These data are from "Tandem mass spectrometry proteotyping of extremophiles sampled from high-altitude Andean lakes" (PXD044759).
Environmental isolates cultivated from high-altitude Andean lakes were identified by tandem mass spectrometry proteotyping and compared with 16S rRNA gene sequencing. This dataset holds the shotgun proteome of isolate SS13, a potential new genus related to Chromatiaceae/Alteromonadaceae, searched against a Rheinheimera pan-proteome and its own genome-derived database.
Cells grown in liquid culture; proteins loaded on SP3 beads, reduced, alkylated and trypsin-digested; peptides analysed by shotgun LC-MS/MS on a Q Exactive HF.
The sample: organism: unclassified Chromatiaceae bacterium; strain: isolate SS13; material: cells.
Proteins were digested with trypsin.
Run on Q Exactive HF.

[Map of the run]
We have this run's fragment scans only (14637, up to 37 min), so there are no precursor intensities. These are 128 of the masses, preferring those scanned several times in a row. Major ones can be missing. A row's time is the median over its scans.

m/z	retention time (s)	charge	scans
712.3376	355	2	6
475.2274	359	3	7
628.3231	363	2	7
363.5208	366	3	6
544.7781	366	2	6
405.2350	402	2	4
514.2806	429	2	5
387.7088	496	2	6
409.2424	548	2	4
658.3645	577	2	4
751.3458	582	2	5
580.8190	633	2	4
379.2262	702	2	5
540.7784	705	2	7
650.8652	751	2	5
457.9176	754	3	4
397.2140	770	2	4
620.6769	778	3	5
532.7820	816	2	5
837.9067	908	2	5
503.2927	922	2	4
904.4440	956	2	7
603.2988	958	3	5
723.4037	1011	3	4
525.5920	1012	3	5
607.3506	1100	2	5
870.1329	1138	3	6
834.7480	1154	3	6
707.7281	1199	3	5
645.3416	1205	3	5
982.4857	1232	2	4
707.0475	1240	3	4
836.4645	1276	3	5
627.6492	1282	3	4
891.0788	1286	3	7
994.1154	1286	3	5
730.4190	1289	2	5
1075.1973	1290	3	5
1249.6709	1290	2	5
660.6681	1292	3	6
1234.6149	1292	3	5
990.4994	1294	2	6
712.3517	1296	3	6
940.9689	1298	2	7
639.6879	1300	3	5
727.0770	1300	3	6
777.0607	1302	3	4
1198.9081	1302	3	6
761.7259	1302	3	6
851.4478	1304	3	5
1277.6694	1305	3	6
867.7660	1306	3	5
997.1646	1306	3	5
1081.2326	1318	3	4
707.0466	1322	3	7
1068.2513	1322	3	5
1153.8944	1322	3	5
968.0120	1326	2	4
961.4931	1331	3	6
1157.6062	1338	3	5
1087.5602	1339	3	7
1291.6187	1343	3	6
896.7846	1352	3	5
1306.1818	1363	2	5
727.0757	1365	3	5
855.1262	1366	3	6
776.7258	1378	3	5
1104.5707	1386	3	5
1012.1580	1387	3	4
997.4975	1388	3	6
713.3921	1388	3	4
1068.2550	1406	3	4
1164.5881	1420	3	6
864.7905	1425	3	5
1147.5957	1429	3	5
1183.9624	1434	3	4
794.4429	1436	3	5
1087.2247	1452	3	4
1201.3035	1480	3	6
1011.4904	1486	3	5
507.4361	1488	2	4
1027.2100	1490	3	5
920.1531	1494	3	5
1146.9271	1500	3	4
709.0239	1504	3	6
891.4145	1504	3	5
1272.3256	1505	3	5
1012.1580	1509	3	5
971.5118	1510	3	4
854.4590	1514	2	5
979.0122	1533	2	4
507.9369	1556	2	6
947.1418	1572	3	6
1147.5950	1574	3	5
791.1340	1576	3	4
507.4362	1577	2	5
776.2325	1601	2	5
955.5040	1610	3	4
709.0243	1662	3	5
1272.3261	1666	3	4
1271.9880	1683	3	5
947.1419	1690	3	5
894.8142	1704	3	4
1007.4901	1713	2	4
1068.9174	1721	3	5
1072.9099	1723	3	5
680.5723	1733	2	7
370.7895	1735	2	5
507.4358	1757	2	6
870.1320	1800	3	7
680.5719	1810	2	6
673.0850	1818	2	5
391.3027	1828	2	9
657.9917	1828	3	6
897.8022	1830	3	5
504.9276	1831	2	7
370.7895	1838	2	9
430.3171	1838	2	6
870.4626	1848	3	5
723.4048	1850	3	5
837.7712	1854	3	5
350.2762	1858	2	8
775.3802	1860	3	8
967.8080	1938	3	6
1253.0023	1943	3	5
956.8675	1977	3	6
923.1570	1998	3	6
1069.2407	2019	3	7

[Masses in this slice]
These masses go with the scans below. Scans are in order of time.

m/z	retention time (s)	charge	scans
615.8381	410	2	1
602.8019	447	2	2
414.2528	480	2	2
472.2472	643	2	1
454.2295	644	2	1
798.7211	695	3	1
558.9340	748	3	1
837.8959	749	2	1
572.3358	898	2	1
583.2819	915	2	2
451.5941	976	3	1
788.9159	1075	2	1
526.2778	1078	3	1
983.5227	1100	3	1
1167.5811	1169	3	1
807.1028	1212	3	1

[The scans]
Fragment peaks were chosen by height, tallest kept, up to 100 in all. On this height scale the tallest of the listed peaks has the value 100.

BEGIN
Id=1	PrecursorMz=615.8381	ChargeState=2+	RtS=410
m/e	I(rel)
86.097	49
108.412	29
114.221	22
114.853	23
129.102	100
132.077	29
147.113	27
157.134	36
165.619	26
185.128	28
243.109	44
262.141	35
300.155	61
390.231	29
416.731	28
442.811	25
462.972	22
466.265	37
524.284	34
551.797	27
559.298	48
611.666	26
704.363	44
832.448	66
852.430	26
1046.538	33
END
Candidates, best first:
- LADVKDQAKDK (confidence 99%)
Peak annotations: y1 (147.113), y2 (262.141), y3 (390.231), y6 (704.363), y7 (832.448), y7++ (416.731), y8++ (466.265), y9 (1046.538), y10++ (559.298), b2 (185.128), b3 (300.155), y1-H2O (129.102), a2 (157.134), immonium L/I (86.097)

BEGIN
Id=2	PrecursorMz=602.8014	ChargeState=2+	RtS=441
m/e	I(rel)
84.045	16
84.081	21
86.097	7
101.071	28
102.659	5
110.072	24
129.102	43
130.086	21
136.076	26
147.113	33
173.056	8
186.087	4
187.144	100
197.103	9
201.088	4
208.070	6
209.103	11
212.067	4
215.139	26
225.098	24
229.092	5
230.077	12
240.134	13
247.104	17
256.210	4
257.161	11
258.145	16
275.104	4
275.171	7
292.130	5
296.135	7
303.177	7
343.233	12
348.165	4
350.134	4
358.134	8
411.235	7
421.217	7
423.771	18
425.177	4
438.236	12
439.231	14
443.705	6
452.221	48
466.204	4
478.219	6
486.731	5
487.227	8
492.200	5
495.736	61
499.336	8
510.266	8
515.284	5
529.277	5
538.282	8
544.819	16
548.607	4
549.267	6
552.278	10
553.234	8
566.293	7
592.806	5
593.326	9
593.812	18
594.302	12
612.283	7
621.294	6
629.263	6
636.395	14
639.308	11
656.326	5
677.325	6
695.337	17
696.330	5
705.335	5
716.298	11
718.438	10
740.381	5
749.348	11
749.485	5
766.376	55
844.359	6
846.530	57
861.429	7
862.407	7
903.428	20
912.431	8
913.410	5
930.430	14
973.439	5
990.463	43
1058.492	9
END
Candidates, best first:
- TLSHAEQYQK (confidence 99%)
Peak annotations: y1 (147.113), y2 (275.171), y3 (438.236), y4 (566.293), y5 (695.337), y6 (766.376), y7 (903.428), y7++ (452.221), y8 (990.463), y8++ (495.736), y9++ (552.278), b2 (215.139), b4 (439.231), b5 (510.266), b6 (639.308), b8 (930.430), b9 (1058.492), y1-H2O (129.102), y1-NH3 (130.086), y2-H2O (257.161), y2-NH3 (258.145), y4-NH3 (549.267), y5-H2O (677.325), y7-NH3++ (443.705), y8-NH3 (973.439), y8-H2O++ (486.731), y8-NH3++ (487.227), b4-H2O (421.217), b6-H2O (621.294), b8-H2O (912.431), b8-NH3 (913.410), a2 (187.144), a4 (411.235), internal SH-CO (197.103), internal AE (201.088), internal HA (209.103), internal SH (225.098), internal QY (292.130), internal SHA (296.135), internal SHAE (425.177), internal HAEQ (466.204), immonium E-H2O (84.045), immonium K-NH3 (84.081), immonium L/I (86.097), immonium Q (101.071), immonium H (110.072), immonium Y (136.076)

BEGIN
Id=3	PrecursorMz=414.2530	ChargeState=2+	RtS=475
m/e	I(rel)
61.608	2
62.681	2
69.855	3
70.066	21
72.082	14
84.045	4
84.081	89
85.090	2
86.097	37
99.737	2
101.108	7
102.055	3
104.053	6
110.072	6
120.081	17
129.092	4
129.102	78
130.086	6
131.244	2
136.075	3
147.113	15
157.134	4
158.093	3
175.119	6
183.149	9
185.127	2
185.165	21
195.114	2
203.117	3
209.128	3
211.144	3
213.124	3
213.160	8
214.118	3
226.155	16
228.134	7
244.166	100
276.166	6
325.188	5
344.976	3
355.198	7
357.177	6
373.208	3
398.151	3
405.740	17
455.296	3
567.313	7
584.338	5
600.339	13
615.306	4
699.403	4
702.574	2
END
Candidates, best first:
- KVNLEPK (confidence 98%)
Peak annotations: y1 (147.113), y2 (244.166), y3 (373.208), y5 (600.339), y6 (699.403), b4 (455.296), b5 (584.338), y1-H2O (129.102), y1-NH3 (130.086), y2-H2O (226.155), y3-H2O (355.198), b2-NH3 (211.144), b3-NH3 (325.188), b5-NH3 (567.313), a1 (101.108), precursor-NH3++ (405.740), internal VN (214.118), internal NL (228.134), internal NLE (357.177), immonium P (70.066), immonium V (72.082), immonium E-H2O (84.045), immonium K-NH3 (84.081), immonium L/I (86.097), immonium E (102.055)

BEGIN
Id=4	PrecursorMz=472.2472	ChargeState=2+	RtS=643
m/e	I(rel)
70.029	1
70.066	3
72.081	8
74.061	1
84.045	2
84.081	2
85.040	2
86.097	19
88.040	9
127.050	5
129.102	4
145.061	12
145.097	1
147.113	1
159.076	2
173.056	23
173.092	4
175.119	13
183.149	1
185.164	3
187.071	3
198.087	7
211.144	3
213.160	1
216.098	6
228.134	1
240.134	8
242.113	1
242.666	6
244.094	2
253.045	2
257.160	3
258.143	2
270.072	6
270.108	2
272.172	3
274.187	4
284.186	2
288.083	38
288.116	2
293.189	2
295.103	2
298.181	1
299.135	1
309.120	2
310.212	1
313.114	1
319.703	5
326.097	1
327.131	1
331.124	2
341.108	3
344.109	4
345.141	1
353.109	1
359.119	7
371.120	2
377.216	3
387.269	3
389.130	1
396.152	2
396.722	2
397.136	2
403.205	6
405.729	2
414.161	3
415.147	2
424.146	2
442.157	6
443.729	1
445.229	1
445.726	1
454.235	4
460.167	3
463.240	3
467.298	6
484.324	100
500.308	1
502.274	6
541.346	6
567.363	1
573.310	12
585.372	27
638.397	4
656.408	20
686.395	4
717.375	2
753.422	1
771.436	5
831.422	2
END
Candidates, best first:
- DGDATPIVR (confidence 99%)
Peak annotations: y1 (175.119), y2 (274.187), y3 (387.269), y4 (484.324), y4++ (242.666), y5 (585.372), y5++ (293.189), y6 (656.408), y7 (771.436), b2 (173.056), b3 (288.083), b4 (359.119), b5 (460.167), y2-NH3 (257.160), y4-NH3 (467.298), y5-H2O (567.363), y5-H2O++ (284.186), y6-H2O (638.397), y6-H2O++ (319.703), y7-H2O (753.422), y7-H2O++ (377.216), y8-H2O++ (405.729), b3-H2O (270.072), b4-H2O (341.108), b5-H2O (442.157), a1 (88.040), a2 (145.061), a4 (331.124), precursor-H2O++ (463.240), internal AT-CO (145.097), internal DA-CO (159.076), internal AT (173.092), internal PI-CO (183.149), internal IV-CO (185.164), internal DA (187.071), internal PI (211.144), internal IV (213.160), internal GDA (244.094), internal DAT-H2O (270.108), internal DAT (288.116), internal PIV (310.212), internal GDAT (345.141), immonium P (70.066), immonium V (72.081), immonium T (74.061), immonium L/I (86.097)

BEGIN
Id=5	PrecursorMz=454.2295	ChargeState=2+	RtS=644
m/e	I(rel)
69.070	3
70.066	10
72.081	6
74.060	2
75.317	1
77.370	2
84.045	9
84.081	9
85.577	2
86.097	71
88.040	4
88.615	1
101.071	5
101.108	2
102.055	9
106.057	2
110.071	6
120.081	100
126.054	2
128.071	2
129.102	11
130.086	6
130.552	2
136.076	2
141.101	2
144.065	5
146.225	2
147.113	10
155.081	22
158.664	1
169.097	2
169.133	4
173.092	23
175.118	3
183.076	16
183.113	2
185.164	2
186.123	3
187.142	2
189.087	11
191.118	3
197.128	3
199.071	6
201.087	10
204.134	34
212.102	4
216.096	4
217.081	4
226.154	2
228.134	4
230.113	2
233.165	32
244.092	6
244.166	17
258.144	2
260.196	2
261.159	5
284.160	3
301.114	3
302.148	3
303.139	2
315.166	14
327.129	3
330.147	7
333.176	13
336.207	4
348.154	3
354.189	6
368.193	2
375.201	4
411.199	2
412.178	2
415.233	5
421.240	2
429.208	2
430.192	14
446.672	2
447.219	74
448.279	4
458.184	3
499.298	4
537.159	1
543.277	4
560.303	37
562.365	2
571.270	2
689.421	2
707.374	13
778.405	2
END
Candidates, best first:
- EAFLNEGK (confidence 99%)
Peak annotations: y1 (147.113), y2 (204.134), y3 (333.176), y4 (447.219), y5 (560.303), y6 (707.374), y6++ (354.189), y7 (778.405), b2 (201.087), b3 (348.154), y1-H2O (129.102), y1-NH3 (130.086), y2-H2O (186.123), y3-H2O (315.166), y4-H2O (429.208), y4-NH3 (430.192), y5-NH3 (543.277), b2-H2O (183.076), b3-H2O (330.147), a1 (102.055), a2 (173.092), internal NE-CO (216.096), internal LN (228.134), internal FL-CO (233.165), internal NE (244.092), internal FL (261.159), internal NEG (301.114), internal FLN (375.201), immonium E-H2O (84.045), immonium K-NH3 (84.081), immonium L/I (86.097), immonium K (101.108), immonium F (120.081)

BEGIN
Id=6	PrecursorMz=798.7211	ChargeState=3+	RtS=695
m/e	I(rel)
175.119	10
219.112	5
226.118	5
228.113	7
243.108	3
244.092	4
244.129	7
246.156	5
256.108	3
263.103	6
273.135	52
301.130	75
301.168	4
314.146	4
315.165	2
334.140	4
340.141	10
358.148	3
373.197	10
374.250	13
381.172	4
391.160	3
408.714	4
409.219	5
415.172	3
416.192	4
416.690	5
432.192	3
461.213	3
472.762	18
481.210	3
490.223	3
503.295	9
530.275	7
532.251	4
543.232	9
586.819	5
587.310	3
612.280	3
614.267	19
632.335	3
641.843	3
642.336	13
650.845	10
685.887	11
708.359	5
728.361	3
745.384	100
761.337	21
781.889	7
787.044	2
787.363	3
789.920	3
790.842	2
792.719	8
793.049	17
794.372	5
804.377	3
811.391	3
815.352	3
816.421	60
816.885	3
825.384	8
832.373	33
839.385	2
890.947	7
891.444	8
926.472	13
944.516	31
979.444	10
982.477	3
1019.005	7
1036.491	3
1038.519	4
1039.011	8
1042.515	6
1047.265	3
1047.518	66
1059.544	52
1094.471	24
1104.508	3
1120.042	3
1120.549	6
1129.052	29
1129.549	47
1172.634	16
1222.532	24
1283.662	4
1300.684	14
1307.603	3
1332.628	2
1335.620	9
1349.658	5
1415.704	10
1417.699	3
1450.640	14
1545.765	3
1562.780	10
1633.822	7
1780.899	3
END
Candidates, best first:
- HYGGQAFAFDQIDKAP[Oxidation]EEKAR (confidence 90%)
Peak annotations: y1 (175.119), y2 (246.156), y3 (374.250), y4 (503.295), y5 (632.335), y6 (745.384), y6++ (373.197), y7 (816.421), y7++ (408.714), y8 (944.516), y8++ (472.762), y9 (1059.544), y9++ (530.275), y10 (1172.634), y10++ (586.819), y11 (1300.684), y11++ (650.845), y12 (1415.704), y12++ (708.359), y13 (1562.780), y13++ (781.889), y14 (1633.822), y15 (1780.899), y15++ (890.947), y16++ (926.472), y18++ (1019.005), y19++ (1047.518), y20++ (1129.052), b2 (301.130), b3 (358.148), b4 (415.172), b5 (543.232), b6 (614.267), b7 (761.337), b7++ (381.172), b8 (832.373), b8++ (416.690), b9 (979.444), b9++ (490.223), b10 (1094.471), b11 (1222.532), b12 (1335.620), b13 (1450.640), b15++ (825.384), y6-NH3 (728.361), y9-NH3 (1042.515), y11-NH3 (1283.662), y11-H2O++ (641.843), y11-NH3++ (642.336), y13-NH3 (1545.765), y19-H2O++ (1038.519), y19-NH3++ (1039.011), y20-H2O++ (1120.042), b3-H2O (340.141), b8-NH3 (815.352), b15-NH3++ (816.885), a2 (273.135), a8 (804.377), precursor-H2O+++ (792.719), precursor-NH3+++ (793.049), internal AF (219.112), internal GGQ (243.108), internal DQ (244.092), internal DK (244.129), internal FD (263.103), internal GGQA (314.146), internal DKA (315.165), internal AFD (334.140), internal FDQ (391.160), internal FAFD (481.210), y15++ M+1 (891.444), y20-H2O++ M+1 (1120.549), y20++ M+1 (1129.549)

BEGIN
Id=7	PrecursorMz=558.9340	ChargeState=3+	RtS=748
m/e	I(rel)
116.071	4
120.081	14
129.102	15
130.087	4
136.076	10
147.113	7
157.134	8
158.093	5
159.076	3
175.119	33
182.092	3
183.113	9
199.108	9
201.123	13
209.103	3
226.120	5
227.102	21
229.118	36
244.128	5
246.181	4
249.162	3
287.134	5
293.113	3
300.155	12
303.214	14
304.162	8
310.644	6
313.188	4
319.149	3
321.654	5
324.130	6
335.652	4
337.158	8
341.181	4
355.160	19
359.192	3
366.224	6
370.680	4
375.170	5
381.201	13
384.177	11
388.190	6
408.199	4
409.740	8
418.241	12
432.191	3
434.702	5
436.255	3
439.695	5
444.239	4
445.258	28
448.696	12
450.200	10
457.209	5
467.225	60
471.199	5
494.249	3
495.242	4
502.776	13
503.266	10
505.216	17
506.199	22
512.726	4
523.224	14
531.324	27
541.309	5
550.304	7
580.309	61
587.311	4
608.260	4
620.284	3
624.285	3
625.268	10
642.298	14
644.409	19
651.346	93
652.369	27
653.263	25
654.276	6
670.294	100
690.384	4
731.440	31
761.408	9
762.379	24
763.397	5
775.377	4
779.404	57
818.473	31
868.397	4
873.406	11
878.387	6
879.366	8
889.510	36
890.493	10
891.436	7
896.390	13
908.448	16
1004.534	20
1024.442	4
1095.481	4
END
Candidates, best first:
- QAHADFPEQAIYER (confidence 99%)
Peak annotations: y1 (175.119), y2 (304.162), y3 (467.225), y4 (580.309), y5 (651.346), y6 (779.404), y7 (908.448), b3 (337.158), b4 (408.199), b5 (523.224), b6 (670.294), b6++ (335.652), b7++ (384.177), b8 (896.390), b8++ (448.696), b9 (1024.442), b9++ (512.726), b10 (1095.481), y1-NH3 (158.093), y2-NH3 (287.134), y3-NH3 (450.200), y6-NH3 (762.379), y6-H2O++ (381.201), y8-H2O++ (494.249), b2-H2O (182.092), b3-H2O (319.149), b5-H2O (505.216), b5-NH3 (506.199), b6-NH3 (653.263), b7-H2O++ (375.170), b8-NH3 (879.366), b8-H2O++ (439.695), a6 (642.298), a8 (868.397), internal PE-CO (199.108), internal AH (209.103), internal PE (227.102), internal YE (293.113), internal QAI (313.188), internal HAD (324.130), internal PEQ (355.160), internal HADF (471.199), immonium F (120.081), immonium Y (136.076)

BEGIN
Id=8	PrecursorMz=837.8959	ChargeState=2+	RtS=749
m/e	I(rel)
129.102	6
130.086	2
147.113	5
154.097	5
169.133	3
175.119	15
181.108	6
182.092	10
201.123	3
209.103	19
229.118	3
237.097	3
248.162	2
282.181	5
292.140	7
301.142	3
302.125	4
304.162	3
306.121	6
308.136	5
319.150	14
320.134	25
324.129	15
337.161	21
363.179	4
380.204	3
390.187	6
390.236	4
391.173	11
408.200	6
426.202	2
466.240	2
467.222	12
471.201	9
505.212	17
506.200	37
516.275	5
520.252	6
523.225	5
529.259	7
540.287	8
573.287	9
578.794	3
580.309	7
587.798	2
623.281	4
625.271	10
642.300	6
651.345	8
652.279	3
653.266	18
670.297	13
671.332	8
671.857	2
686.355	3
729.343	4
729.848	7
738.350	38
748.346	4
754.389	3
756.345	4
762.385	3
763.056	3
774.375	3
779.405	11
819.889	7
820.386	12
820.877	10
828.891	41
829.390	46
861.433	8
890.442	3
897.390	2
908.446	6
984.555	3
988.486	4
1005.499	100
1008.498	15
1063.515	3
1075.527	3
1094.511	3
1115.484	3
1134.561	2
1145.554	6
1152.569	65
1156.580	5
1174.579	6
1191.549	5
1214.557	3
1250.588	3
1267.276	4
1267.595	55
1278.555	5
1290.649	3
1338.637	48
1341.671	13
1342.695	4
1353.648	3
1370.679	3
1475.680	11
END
The same neutral mass as scan 7, in a different charge state and at about the same time. Recurring here: that scan's b6, y1, y2, y3, y4, y5, y6 and y7.
Candidates, best first:
- QAHADFPEQAIYER (confidence 99%)
Peak annotations: y1 (175.119), y2 (304.162), y3 (467.222), y4 (580.309), y5 (651.345), y6 (779.405), y7 (908.446), y8 (1005.499), y9 (1152.569), y10 (1267.595), y11 (1338.637), y12 (1475.680), y12++ (738.350), b3 (337.161), b4 (408.200), b5 (523.225), b6 (670.297), y6-NH3 (762.385), y7-H2O (890.442), y9-H2O (1134.561), y12-H2O++ (729.343), b2-H2O (182.092), b3-H2O (319.150), b3-NH3 (320.134), b4-H2O (390.187), b4-NH3 (391.173), b5-H2O (505.212), b5-NH3 (506.200), b6-H2O (652.279), b6-NH3 (653.266), b11-NH3 (1191.549), a4 (380.204), a6 (642.300), precursor-H2O++ (828.891), precursor-NH3++ (829.390), internal AH-CO (181.108), internal AH (209.103), internal HAD (324.129), internal PEQA (426.202), internal HADF (471.201), y12-H2O++ M+1 (729.848)

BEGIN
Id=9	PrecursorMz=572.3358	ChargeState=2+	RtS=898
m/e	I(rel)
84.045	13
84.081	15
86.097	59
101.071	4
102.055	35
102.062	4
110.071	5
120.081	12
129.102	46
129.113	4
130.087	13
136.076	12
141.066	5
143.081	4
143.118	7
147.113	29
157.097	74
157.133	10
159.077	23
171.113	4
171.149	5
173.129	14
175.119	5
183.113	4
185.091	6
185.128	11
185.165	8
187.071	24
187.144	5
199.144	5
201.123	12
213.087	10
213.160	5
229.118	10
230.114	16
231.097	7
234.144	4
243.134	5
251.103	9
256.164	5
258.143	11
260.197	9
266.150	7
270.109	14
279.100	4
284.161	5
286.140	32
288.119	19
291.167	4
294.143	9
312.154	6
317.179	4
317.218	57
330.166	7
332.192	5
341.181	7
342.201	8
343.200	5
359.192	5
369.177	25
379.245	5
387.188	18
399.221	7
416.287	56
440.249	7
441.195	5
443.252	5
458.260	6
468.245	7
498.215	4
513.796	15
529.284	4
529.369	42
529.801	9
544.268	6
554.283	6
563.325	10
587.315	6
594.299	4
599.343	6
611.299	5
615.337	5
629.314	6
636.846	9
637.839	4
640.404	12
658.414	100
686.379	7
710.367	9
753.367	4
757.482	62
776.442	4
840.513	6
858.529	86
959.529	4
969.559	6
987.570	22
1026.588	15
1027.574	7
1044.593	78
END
Candidates, best first:
- VGETVEIVGIK (confidence 99%)
Peak annotations: y1 (147.113), y2 (260.197), y3 (317.218), y4 (416.287), y5 (529.369), y6 (658.414), y7 (757.482), y7++ (379.245), y8 (858.529), y9 (987.570), y10 (1044.593), b2 (157.097), b3 (286.140), b4 (387.188), y1-NH3 (130.087), y6-H2O (640.404), y8-H2O (840.513), y9-H2O (969.559), y10-H2O (1026.588), y10-NH3 (1027.574), y10-H2O++ (513.796), b4-H2O (369.177), b5-H2O (468.245), b7-H2O (710.367), a2 (129.102), a3 (258.143), a4 (359.192), precursor-H2O++ (563.325), internal GI-CO (143.118), internal GE-CO (159.077), internal GI (171.113), internal TV-CO (173.129), internal TV-H2O (183.113), internal IV-CO (185.165), internal GE (187.071), internal TV (201.123), internal ET-H2O (213.087), internal IV (213.160), internal VE (229.118), internal ET (231.097), internal EI (243.134), internal GET-H2O (270.109), internal GET (288.119), internal ETV-H2O (312.154), internal ETV (330.166), internal VEI (342.201), internal EIVG (399.221), internal TVEI (443.252), immonium E-H2O (84.045), immonium K-NH3 (84.081), immonium L/I (86.097), immonium E (102.055)

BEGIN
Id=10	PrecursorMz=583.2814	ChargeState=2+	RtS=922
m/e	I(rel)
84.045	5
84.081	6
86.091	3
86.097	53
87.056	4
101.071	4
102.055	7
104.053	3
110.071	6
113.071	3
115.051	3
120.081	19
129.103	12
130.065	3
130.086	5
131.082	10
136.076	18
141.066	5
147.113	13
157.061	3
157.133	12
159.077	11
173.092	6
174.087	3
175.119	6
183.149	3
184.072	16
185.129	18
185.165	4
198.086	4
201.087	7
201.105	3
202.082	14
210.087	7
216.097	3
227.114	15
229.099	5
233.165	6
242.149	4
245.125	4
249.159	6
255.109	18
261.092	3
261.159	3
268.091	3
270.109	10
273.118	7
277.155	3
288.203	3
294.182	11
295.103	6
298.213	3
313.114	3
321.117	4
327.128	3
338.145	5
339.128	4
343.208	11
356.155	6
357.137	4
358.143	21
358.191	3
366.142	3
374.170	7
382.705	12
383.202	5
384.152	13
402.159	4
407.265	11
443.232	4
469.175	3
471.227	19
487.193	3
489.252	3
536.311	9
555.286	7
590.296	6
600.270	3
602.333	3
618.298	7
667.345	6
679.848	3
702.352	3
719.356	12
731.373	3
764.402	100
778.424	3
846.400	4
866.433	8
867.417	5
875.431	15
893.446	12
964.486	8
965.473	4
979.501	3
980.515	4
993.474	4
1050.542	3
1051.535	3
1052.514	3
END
Candidates, best first:
- GGSAEPMELFK (confidence 99%)
Peak annotations: y1 (147.113), y2 (294.182), y3 (407.265), y4 (536.311), y5 (667.345), y6 (764.402), y6++ (382.705), y7 (893.446), y8 (964.486), b2 (115.051), b3 (202.082), b4 (273.118), b5 (402.159), y1-H2O (129.103), y1-NH3 (130.086), y2-NH3 (277.155), y7-H2O (875.431), b3-H2O (184.072), b4-H2O (255.109), b5-H2O (384.152), a2 (87.056), a3 (174.087), a4 (245.125), a5 (374.170), internal SA-CO (131.082), internal SA-H2O (141.066), internal SA (159.077), internal AE-CO (173.092), internal GSA-H2O (198.086), internal AE (201.087), internal PM-CO (201.105), internal GSA (216.097), internal PM (229.099), internal LF-CO (233.165), internal ME (261.092), internal LF (261.159), internal EPM (358.143), internal PMEL (471.227), internal PMELF (618.298), immonium E-H2O (84.045), immonium K-NH3 (84.081), immonium L/I (86.097), immonium E (102.055), immonium M (104.053), immonium F (120.081)

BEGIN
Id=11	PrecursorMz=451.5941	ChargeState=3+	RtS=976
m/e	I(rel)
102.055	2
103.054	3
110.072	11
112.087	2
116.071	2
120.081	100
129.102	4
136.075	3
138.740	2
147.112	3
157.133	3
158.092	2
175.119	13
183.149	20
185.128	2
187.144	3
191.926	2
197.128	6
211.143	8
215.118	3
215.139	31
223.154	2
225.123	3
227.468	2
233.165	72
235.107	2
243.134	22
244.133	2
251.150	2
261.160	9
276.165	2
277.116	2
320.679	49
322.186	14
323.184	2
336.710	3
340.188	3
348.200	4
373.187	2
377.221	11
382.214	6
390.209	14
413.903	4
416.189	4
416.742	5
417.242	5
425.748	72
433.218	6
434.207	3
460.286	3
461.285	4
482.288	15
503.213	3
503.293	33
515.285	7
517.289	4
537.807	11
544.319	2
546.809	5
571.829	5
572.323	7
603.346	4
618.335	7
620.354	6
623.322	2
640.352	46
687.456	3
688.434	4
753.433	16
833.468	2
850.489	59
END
Candidates, best first:
- FIELPLHLNTR (confidence 99%)
Peak annotations: y1 (175.119), y2 (276.165), y5 (640.352), y5++ (320.679), y6 (753.433), y6++ (377.221), y9++ (546.809), y10++ (603.346), b2 (261.160), b3 (390.209), b4 (503.293), b7 (850.489), b7++ (425.748), b8++ (482.288), y1-NH3 (158.092), y3-NH3 (373.187), y5-NH3 (623.322), y7-NH3 (833.468), y7-NH3++ (417.242), y9-H2O++ (537.807), b7-H2O++ (416.742), a2 (233.165), internal LP-CO (183.149), internal LP (211.143), internal IE-CO (215.139), internal LH-CO (223.154), internal IE-H2O (225.123), internal IE (243.134), internal LH (251.150), internal ELP (340.188), internal PLH (348.200), internal LPLH (461.285), immonium E (102.055), immonium H (110.072), immonium R-NH3 (112.087), immonium F (120.081)

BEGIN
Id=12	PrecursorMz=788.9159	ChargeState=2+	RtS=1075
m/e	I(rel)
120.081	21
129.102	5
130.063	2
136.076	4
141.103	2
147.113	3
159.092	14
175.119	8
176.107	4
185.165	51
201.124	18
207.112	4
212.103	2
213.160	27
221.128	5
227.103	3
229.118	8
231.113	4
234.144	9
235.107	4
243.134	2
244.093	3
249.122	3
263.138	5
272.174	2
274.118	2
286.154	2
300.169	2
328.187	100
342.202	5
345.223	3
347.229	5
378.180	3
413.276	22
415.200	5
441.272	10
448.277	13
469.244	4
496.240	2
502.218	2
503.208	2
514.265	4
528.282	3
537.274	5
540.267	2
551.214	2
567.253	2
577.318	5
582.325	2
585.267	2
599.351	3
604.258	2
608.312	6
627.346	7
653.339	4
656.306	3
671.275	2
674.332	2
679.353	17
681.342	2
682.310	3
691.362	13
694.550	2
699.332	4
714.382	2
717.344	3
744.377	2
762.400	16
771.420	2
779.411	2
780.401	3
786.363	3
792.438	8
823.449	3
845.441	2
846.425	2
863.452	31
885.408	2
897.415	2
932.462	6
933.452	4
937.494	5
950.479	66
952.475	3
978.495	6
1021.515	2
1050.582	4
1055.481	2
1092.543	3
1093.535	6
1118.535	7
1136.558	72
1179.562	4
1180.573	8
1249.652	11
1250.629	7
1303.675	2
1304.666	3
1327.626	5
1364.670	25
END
Candidates, best first:
- VIDIWSTANETLSK (confidence 99%)
Peak annotations: y1 (147.113), y2 (234.144), y3 (347.229), y4 (448.277), y5 (577.318), y6 (691.362), y7 (762.400), y8 (863.452), y9 (950.479), y10 (1136.558), y11 (1249.652), y12 (1364.670), b2 (213.160), b3 (328.187), b4 (441.272), b5 (627.346), b6 (714.382), y1-H2O (129.102), y6-NH3 (674.332), y8-H2O (845.441), y8-NH3 (846.425), y9-H2O (932.462), y9-NH3 (933.452), a2 (185.165), a4 (413.276), a5 (599.351), precursor-NH3++ (780.401), internal LS (201.124), internal ID (229.118), internal NE (244.093), internal IW-CO (272.174), internal WS (274.118), internal IW (300.169), internal IDI (342.202), internal DIW (415.200), internal IDIW (528.282), immonium W (159.092)

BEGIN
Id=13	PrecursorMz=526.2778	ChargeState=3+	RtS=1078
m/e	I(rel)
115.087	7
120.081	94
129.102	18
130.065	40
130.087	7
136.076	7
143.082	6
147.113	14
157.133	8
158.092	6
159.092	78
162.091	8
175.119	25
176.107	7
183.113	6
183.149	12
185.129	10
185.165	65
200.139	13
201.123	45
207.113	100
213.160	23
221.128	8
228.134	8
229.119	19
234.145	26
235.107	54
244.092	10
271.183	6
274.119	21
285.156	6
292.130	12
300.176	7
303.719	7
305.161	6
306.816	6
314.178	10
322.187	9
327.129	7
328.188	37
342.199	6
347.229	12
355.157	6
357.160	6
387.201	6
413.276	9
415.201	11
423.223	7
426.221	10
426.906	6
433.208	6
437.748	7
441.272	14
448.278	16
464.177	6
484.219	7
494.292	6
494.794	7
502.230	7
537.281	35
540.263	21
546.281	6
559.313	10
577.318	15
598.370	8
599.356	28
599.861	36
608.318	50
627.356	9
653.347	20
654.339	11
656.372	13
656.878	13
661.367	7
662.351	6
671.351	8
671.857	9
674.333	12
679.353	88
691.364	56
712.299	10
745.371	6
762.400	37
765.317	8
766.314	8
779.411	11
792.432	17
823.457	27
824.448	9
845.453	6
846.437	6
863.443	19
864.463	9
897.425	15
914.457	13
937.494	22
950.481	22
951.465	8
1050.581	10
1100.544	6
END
The same neutral mass as scan 12, at another charge and at about the same time. The peaks in common include that scan's y2, y3, y4, y5, y6, y7, y8 and y9.
Candidates, best first:
- VIDIWSTANETLSK (confidence 99%)
Peak annotations: y1 (147.113), y2 (234.145), y3 (347.229), y4 (448.278), y5 (577.318), y6 (691.364), y7 (762.400), y8 (863.443), y9 (950.481), b2 (213.160), b3 (328.188), b4 (441.272), b5 (627.356), y1-H2O (129.102), y1-NH3 (130.087), y5-H2O (559.313), y6-NH3 (674.333), y7-NH3 (745.371), y8-H2O++ (423.223), a2 (185.165), a4 (413.276), a5 (599.356), internal IWS (387.201), internal DIW (415.201), internal DIWS (502.230), immonium W (159.092)

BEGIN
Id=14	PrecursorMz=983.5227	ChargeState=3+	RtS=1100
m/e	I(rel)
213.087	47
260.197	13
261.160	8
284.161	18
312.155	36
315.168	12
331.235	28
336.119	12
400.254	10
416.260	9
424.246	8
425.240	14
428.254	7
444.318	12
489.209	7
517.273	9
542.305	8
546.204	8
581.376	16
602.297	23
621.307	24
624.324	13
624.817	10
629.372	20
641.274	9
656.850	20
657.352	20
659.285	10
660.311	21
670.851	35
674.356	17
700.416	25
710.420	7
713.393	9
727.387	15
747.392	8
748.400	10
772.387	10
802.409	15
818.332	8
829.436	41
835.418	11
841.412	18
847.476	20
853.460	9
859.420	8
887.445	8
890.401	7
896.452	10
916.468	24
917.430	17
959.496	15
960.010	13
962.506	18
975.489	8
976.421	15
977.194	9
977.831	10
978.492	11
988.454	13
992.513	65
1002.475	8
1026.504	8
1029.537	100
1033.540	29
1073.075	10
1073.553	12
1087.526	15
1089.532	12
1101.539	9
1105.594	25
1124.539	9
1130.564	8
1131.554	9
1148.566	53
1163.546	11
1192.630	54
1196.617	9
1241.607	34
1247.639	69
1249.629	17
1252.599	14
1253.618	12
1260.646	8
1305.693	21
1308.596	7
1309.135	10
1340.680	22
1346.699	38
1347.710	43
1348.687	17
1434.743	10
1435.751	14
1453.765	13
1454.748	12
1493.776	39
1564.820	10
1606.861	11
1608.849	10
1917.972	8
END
Candidates, best first:
- SLGGIKDMGGLP[Oxidation]DALFVIDADHEHIAIK (confidence 90%)
Peak annotations: y2 (260.197), y3 (331.235), y4 (444.318), y5 (581.376), y6 (710.420), y7 (847.476), y7++ (424.246), y8 (962.506), y9 (1033.540), y9++ (517.273), y10 (1148.566), b4 (315.168), b5 (428.254), b8 (802.409), b10 (916.468), b11 (1029.537), y10-H2O (1130.564), y10-NH3 (1131.554), b9-H2O (841.412), a5 (400.254), precursor-NH3+++ (977.831), internal GLP[Oxidation] (284.161)

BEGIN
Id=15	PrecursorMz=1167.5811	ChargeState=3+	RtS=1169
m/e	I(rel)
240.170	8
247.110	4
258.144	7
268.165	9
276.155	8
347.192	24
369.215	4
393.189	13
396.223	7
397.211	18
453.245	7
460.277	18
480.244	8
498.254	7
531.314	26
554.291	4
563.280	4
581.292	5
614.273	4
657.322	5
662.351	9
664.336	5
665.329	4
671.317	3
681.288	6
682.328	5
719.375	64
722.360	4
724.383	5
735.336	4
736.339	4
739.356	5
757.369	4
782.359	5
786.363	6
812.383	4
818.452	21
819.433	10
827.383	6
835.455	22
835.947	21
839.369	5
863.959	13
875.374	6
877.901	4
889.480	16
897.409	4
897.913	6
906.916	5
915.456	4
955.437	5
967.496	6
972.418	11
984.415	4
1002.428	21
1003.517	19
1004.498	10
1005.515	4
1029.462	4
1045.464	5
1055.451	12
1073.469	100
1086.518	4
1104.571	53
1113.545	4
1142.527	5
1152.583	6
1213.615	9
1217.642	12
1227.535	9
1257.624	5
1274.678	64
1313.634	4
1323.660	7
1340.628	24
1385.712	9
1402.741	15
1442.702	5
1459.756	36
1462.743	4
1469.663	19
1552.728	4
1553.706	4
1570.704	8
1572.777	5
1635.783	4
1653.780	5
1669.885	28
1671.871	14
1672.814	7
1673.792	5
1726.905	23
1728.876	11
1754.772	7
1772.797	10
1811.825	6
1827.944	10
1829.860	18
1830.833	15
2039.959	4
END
Candidates, best first:
- TPGHPEYGYAP[Oxidation]GVETTTGPLGQGITNAVGMAIAEK (confidence 99%)
Peak annotations: y2 (276.155), y3 (347.192), y4 (460.277), y5 (531.314), y6 (662.351), y7 (719.375), y8 (818.452), y9 (889.480), y10 (1003.517), y11 (1104.571), y12 (1217.642), y13 (1274.678), y14 (1402.741), y15 (1459.756), y17 (1669.885), y17++ (835.455), y18 (1726.905), y18++ (863.959), y19 (1827.944), b4 (393.189), b8 (839.369), b9 (1002.428), b10 (1073.469), b23++ (1142.527), y2-H2O (258.144), y14-NH3 (1385.712), b9-H2O (984.415), b10-H2O (1055.451), internal GPL (268.165), internal TGPL (369.215), internal PLGQ (396.223), internal PLGQG (453.245), internal PEYGYA (681.288)

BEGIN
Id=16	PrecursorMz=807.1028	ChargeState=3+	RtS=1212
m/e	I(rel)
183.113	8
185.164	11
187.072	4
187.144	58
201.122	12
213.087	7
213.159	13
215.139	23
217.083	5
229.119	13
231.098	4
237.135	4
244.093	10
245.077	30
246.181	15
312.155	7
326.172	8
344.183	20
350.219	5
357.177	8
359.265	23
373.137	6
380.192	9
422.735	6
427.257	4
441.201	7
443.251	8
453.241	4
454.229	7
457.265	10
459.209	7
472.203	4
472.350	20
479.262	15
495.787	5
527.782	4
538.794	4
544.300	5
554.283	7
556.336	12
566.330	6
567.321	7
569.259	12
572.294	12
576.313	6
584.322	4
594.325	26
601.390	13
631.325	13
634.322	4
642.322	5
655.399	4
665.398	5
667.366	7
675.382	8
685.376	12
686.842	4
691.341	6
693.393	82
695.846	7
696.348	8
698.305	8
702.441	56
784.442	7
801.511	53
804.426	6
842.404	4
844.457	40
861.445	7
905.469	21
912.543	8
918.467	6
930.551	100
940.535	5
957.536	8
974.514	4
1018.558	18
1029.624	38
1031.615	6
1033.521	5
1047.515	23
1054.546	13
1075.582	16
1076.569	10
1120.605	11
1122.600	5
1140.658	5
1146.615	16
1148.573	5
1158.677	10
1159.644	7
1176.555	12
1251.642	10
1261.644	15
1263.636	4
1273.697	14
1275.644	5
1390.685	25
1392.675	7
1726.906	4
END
Candidates, best first:
- TIEIHVPDIGADEVEVTEILVK (confidence 99%)
Peak annotations: y2 (246.181), y3 (359.265), y4 (472.350), y5 (601.390), y6 (702.441), y7 (801.511), y8 (930.551), y9 (1029.624), y11 (1273.697), y16 (1726.906), b2 (215.139), b3 (344.183), b4 (457.265), b5 (594.325), b6 (693.393), b8 (905.469), b8++ (453.241), b9 (1018.558), b10 (1075.582), b11 (1146.615), b12 (1261.644), b12++ (631.325), b13 (1390.685), b13++ (695.846), y8-H2O (912.543), y10-H2O (1140.658), b3-H2O (326.172), b5-H2O (576.313), b6-H2O (675.382), b13-H2O++ (686.842), a2 (187.144), a5 (566.330), a6 (665.398), internal VT-H2O (183.113), internal LV-CO (185.164), internal AD (187.072), internal VT (201.122), internal PD (213.087), internal LV (213.159), internal DE-CO (217.083), internal DI (229.119), internal TE (231.098), internal HV (237.135), internal GAD (244.093), internal DE (245.077), internal VPD (312.155), internal IHV (350.219), internal DIGA (357.177), internal GADE (373.137), internal EIH (380.192), internal VTEI (443.251), internal PDIGA (454.229), internal EVTE (459.209), internal EIHV (479.262), internal PDIGAD (569.259), b13++ M+1 (696.348)

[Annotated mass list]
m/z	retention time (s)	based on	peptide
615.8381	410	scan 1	LADVKDQAKDK
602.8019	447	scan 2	TLSHAEQYQK
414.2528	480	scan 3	KVNLEPK
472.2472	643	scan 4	DGDATPIVR
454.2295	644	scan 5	EAFLNEGK
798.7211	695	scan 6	HYGGQAFAFDQIDKAP[Oxidation]EEKAR
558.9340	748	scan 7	QAHADFPEQAIYER
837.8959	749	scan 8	QAHADFPEQAIYER
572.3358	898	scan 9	VGETVEIVGIK
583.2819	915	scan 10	GGSAEPMELFK
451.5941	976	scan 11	FIELPLHLNTR
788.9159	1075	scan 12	VIDIWSTANETLSK
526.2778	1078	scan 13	VIDIWSTANETLSK
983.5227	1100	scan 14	SLGGIKDMGGLP[Oxidation]DALFVIDADHEHIAIK
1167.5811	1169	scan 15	TPGHPEYGYAP[Oxidation]GVETTTGPLGQGITNAVGMAIAEK
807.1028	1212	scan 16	TIEIHVPDIGADEVEVTEILVK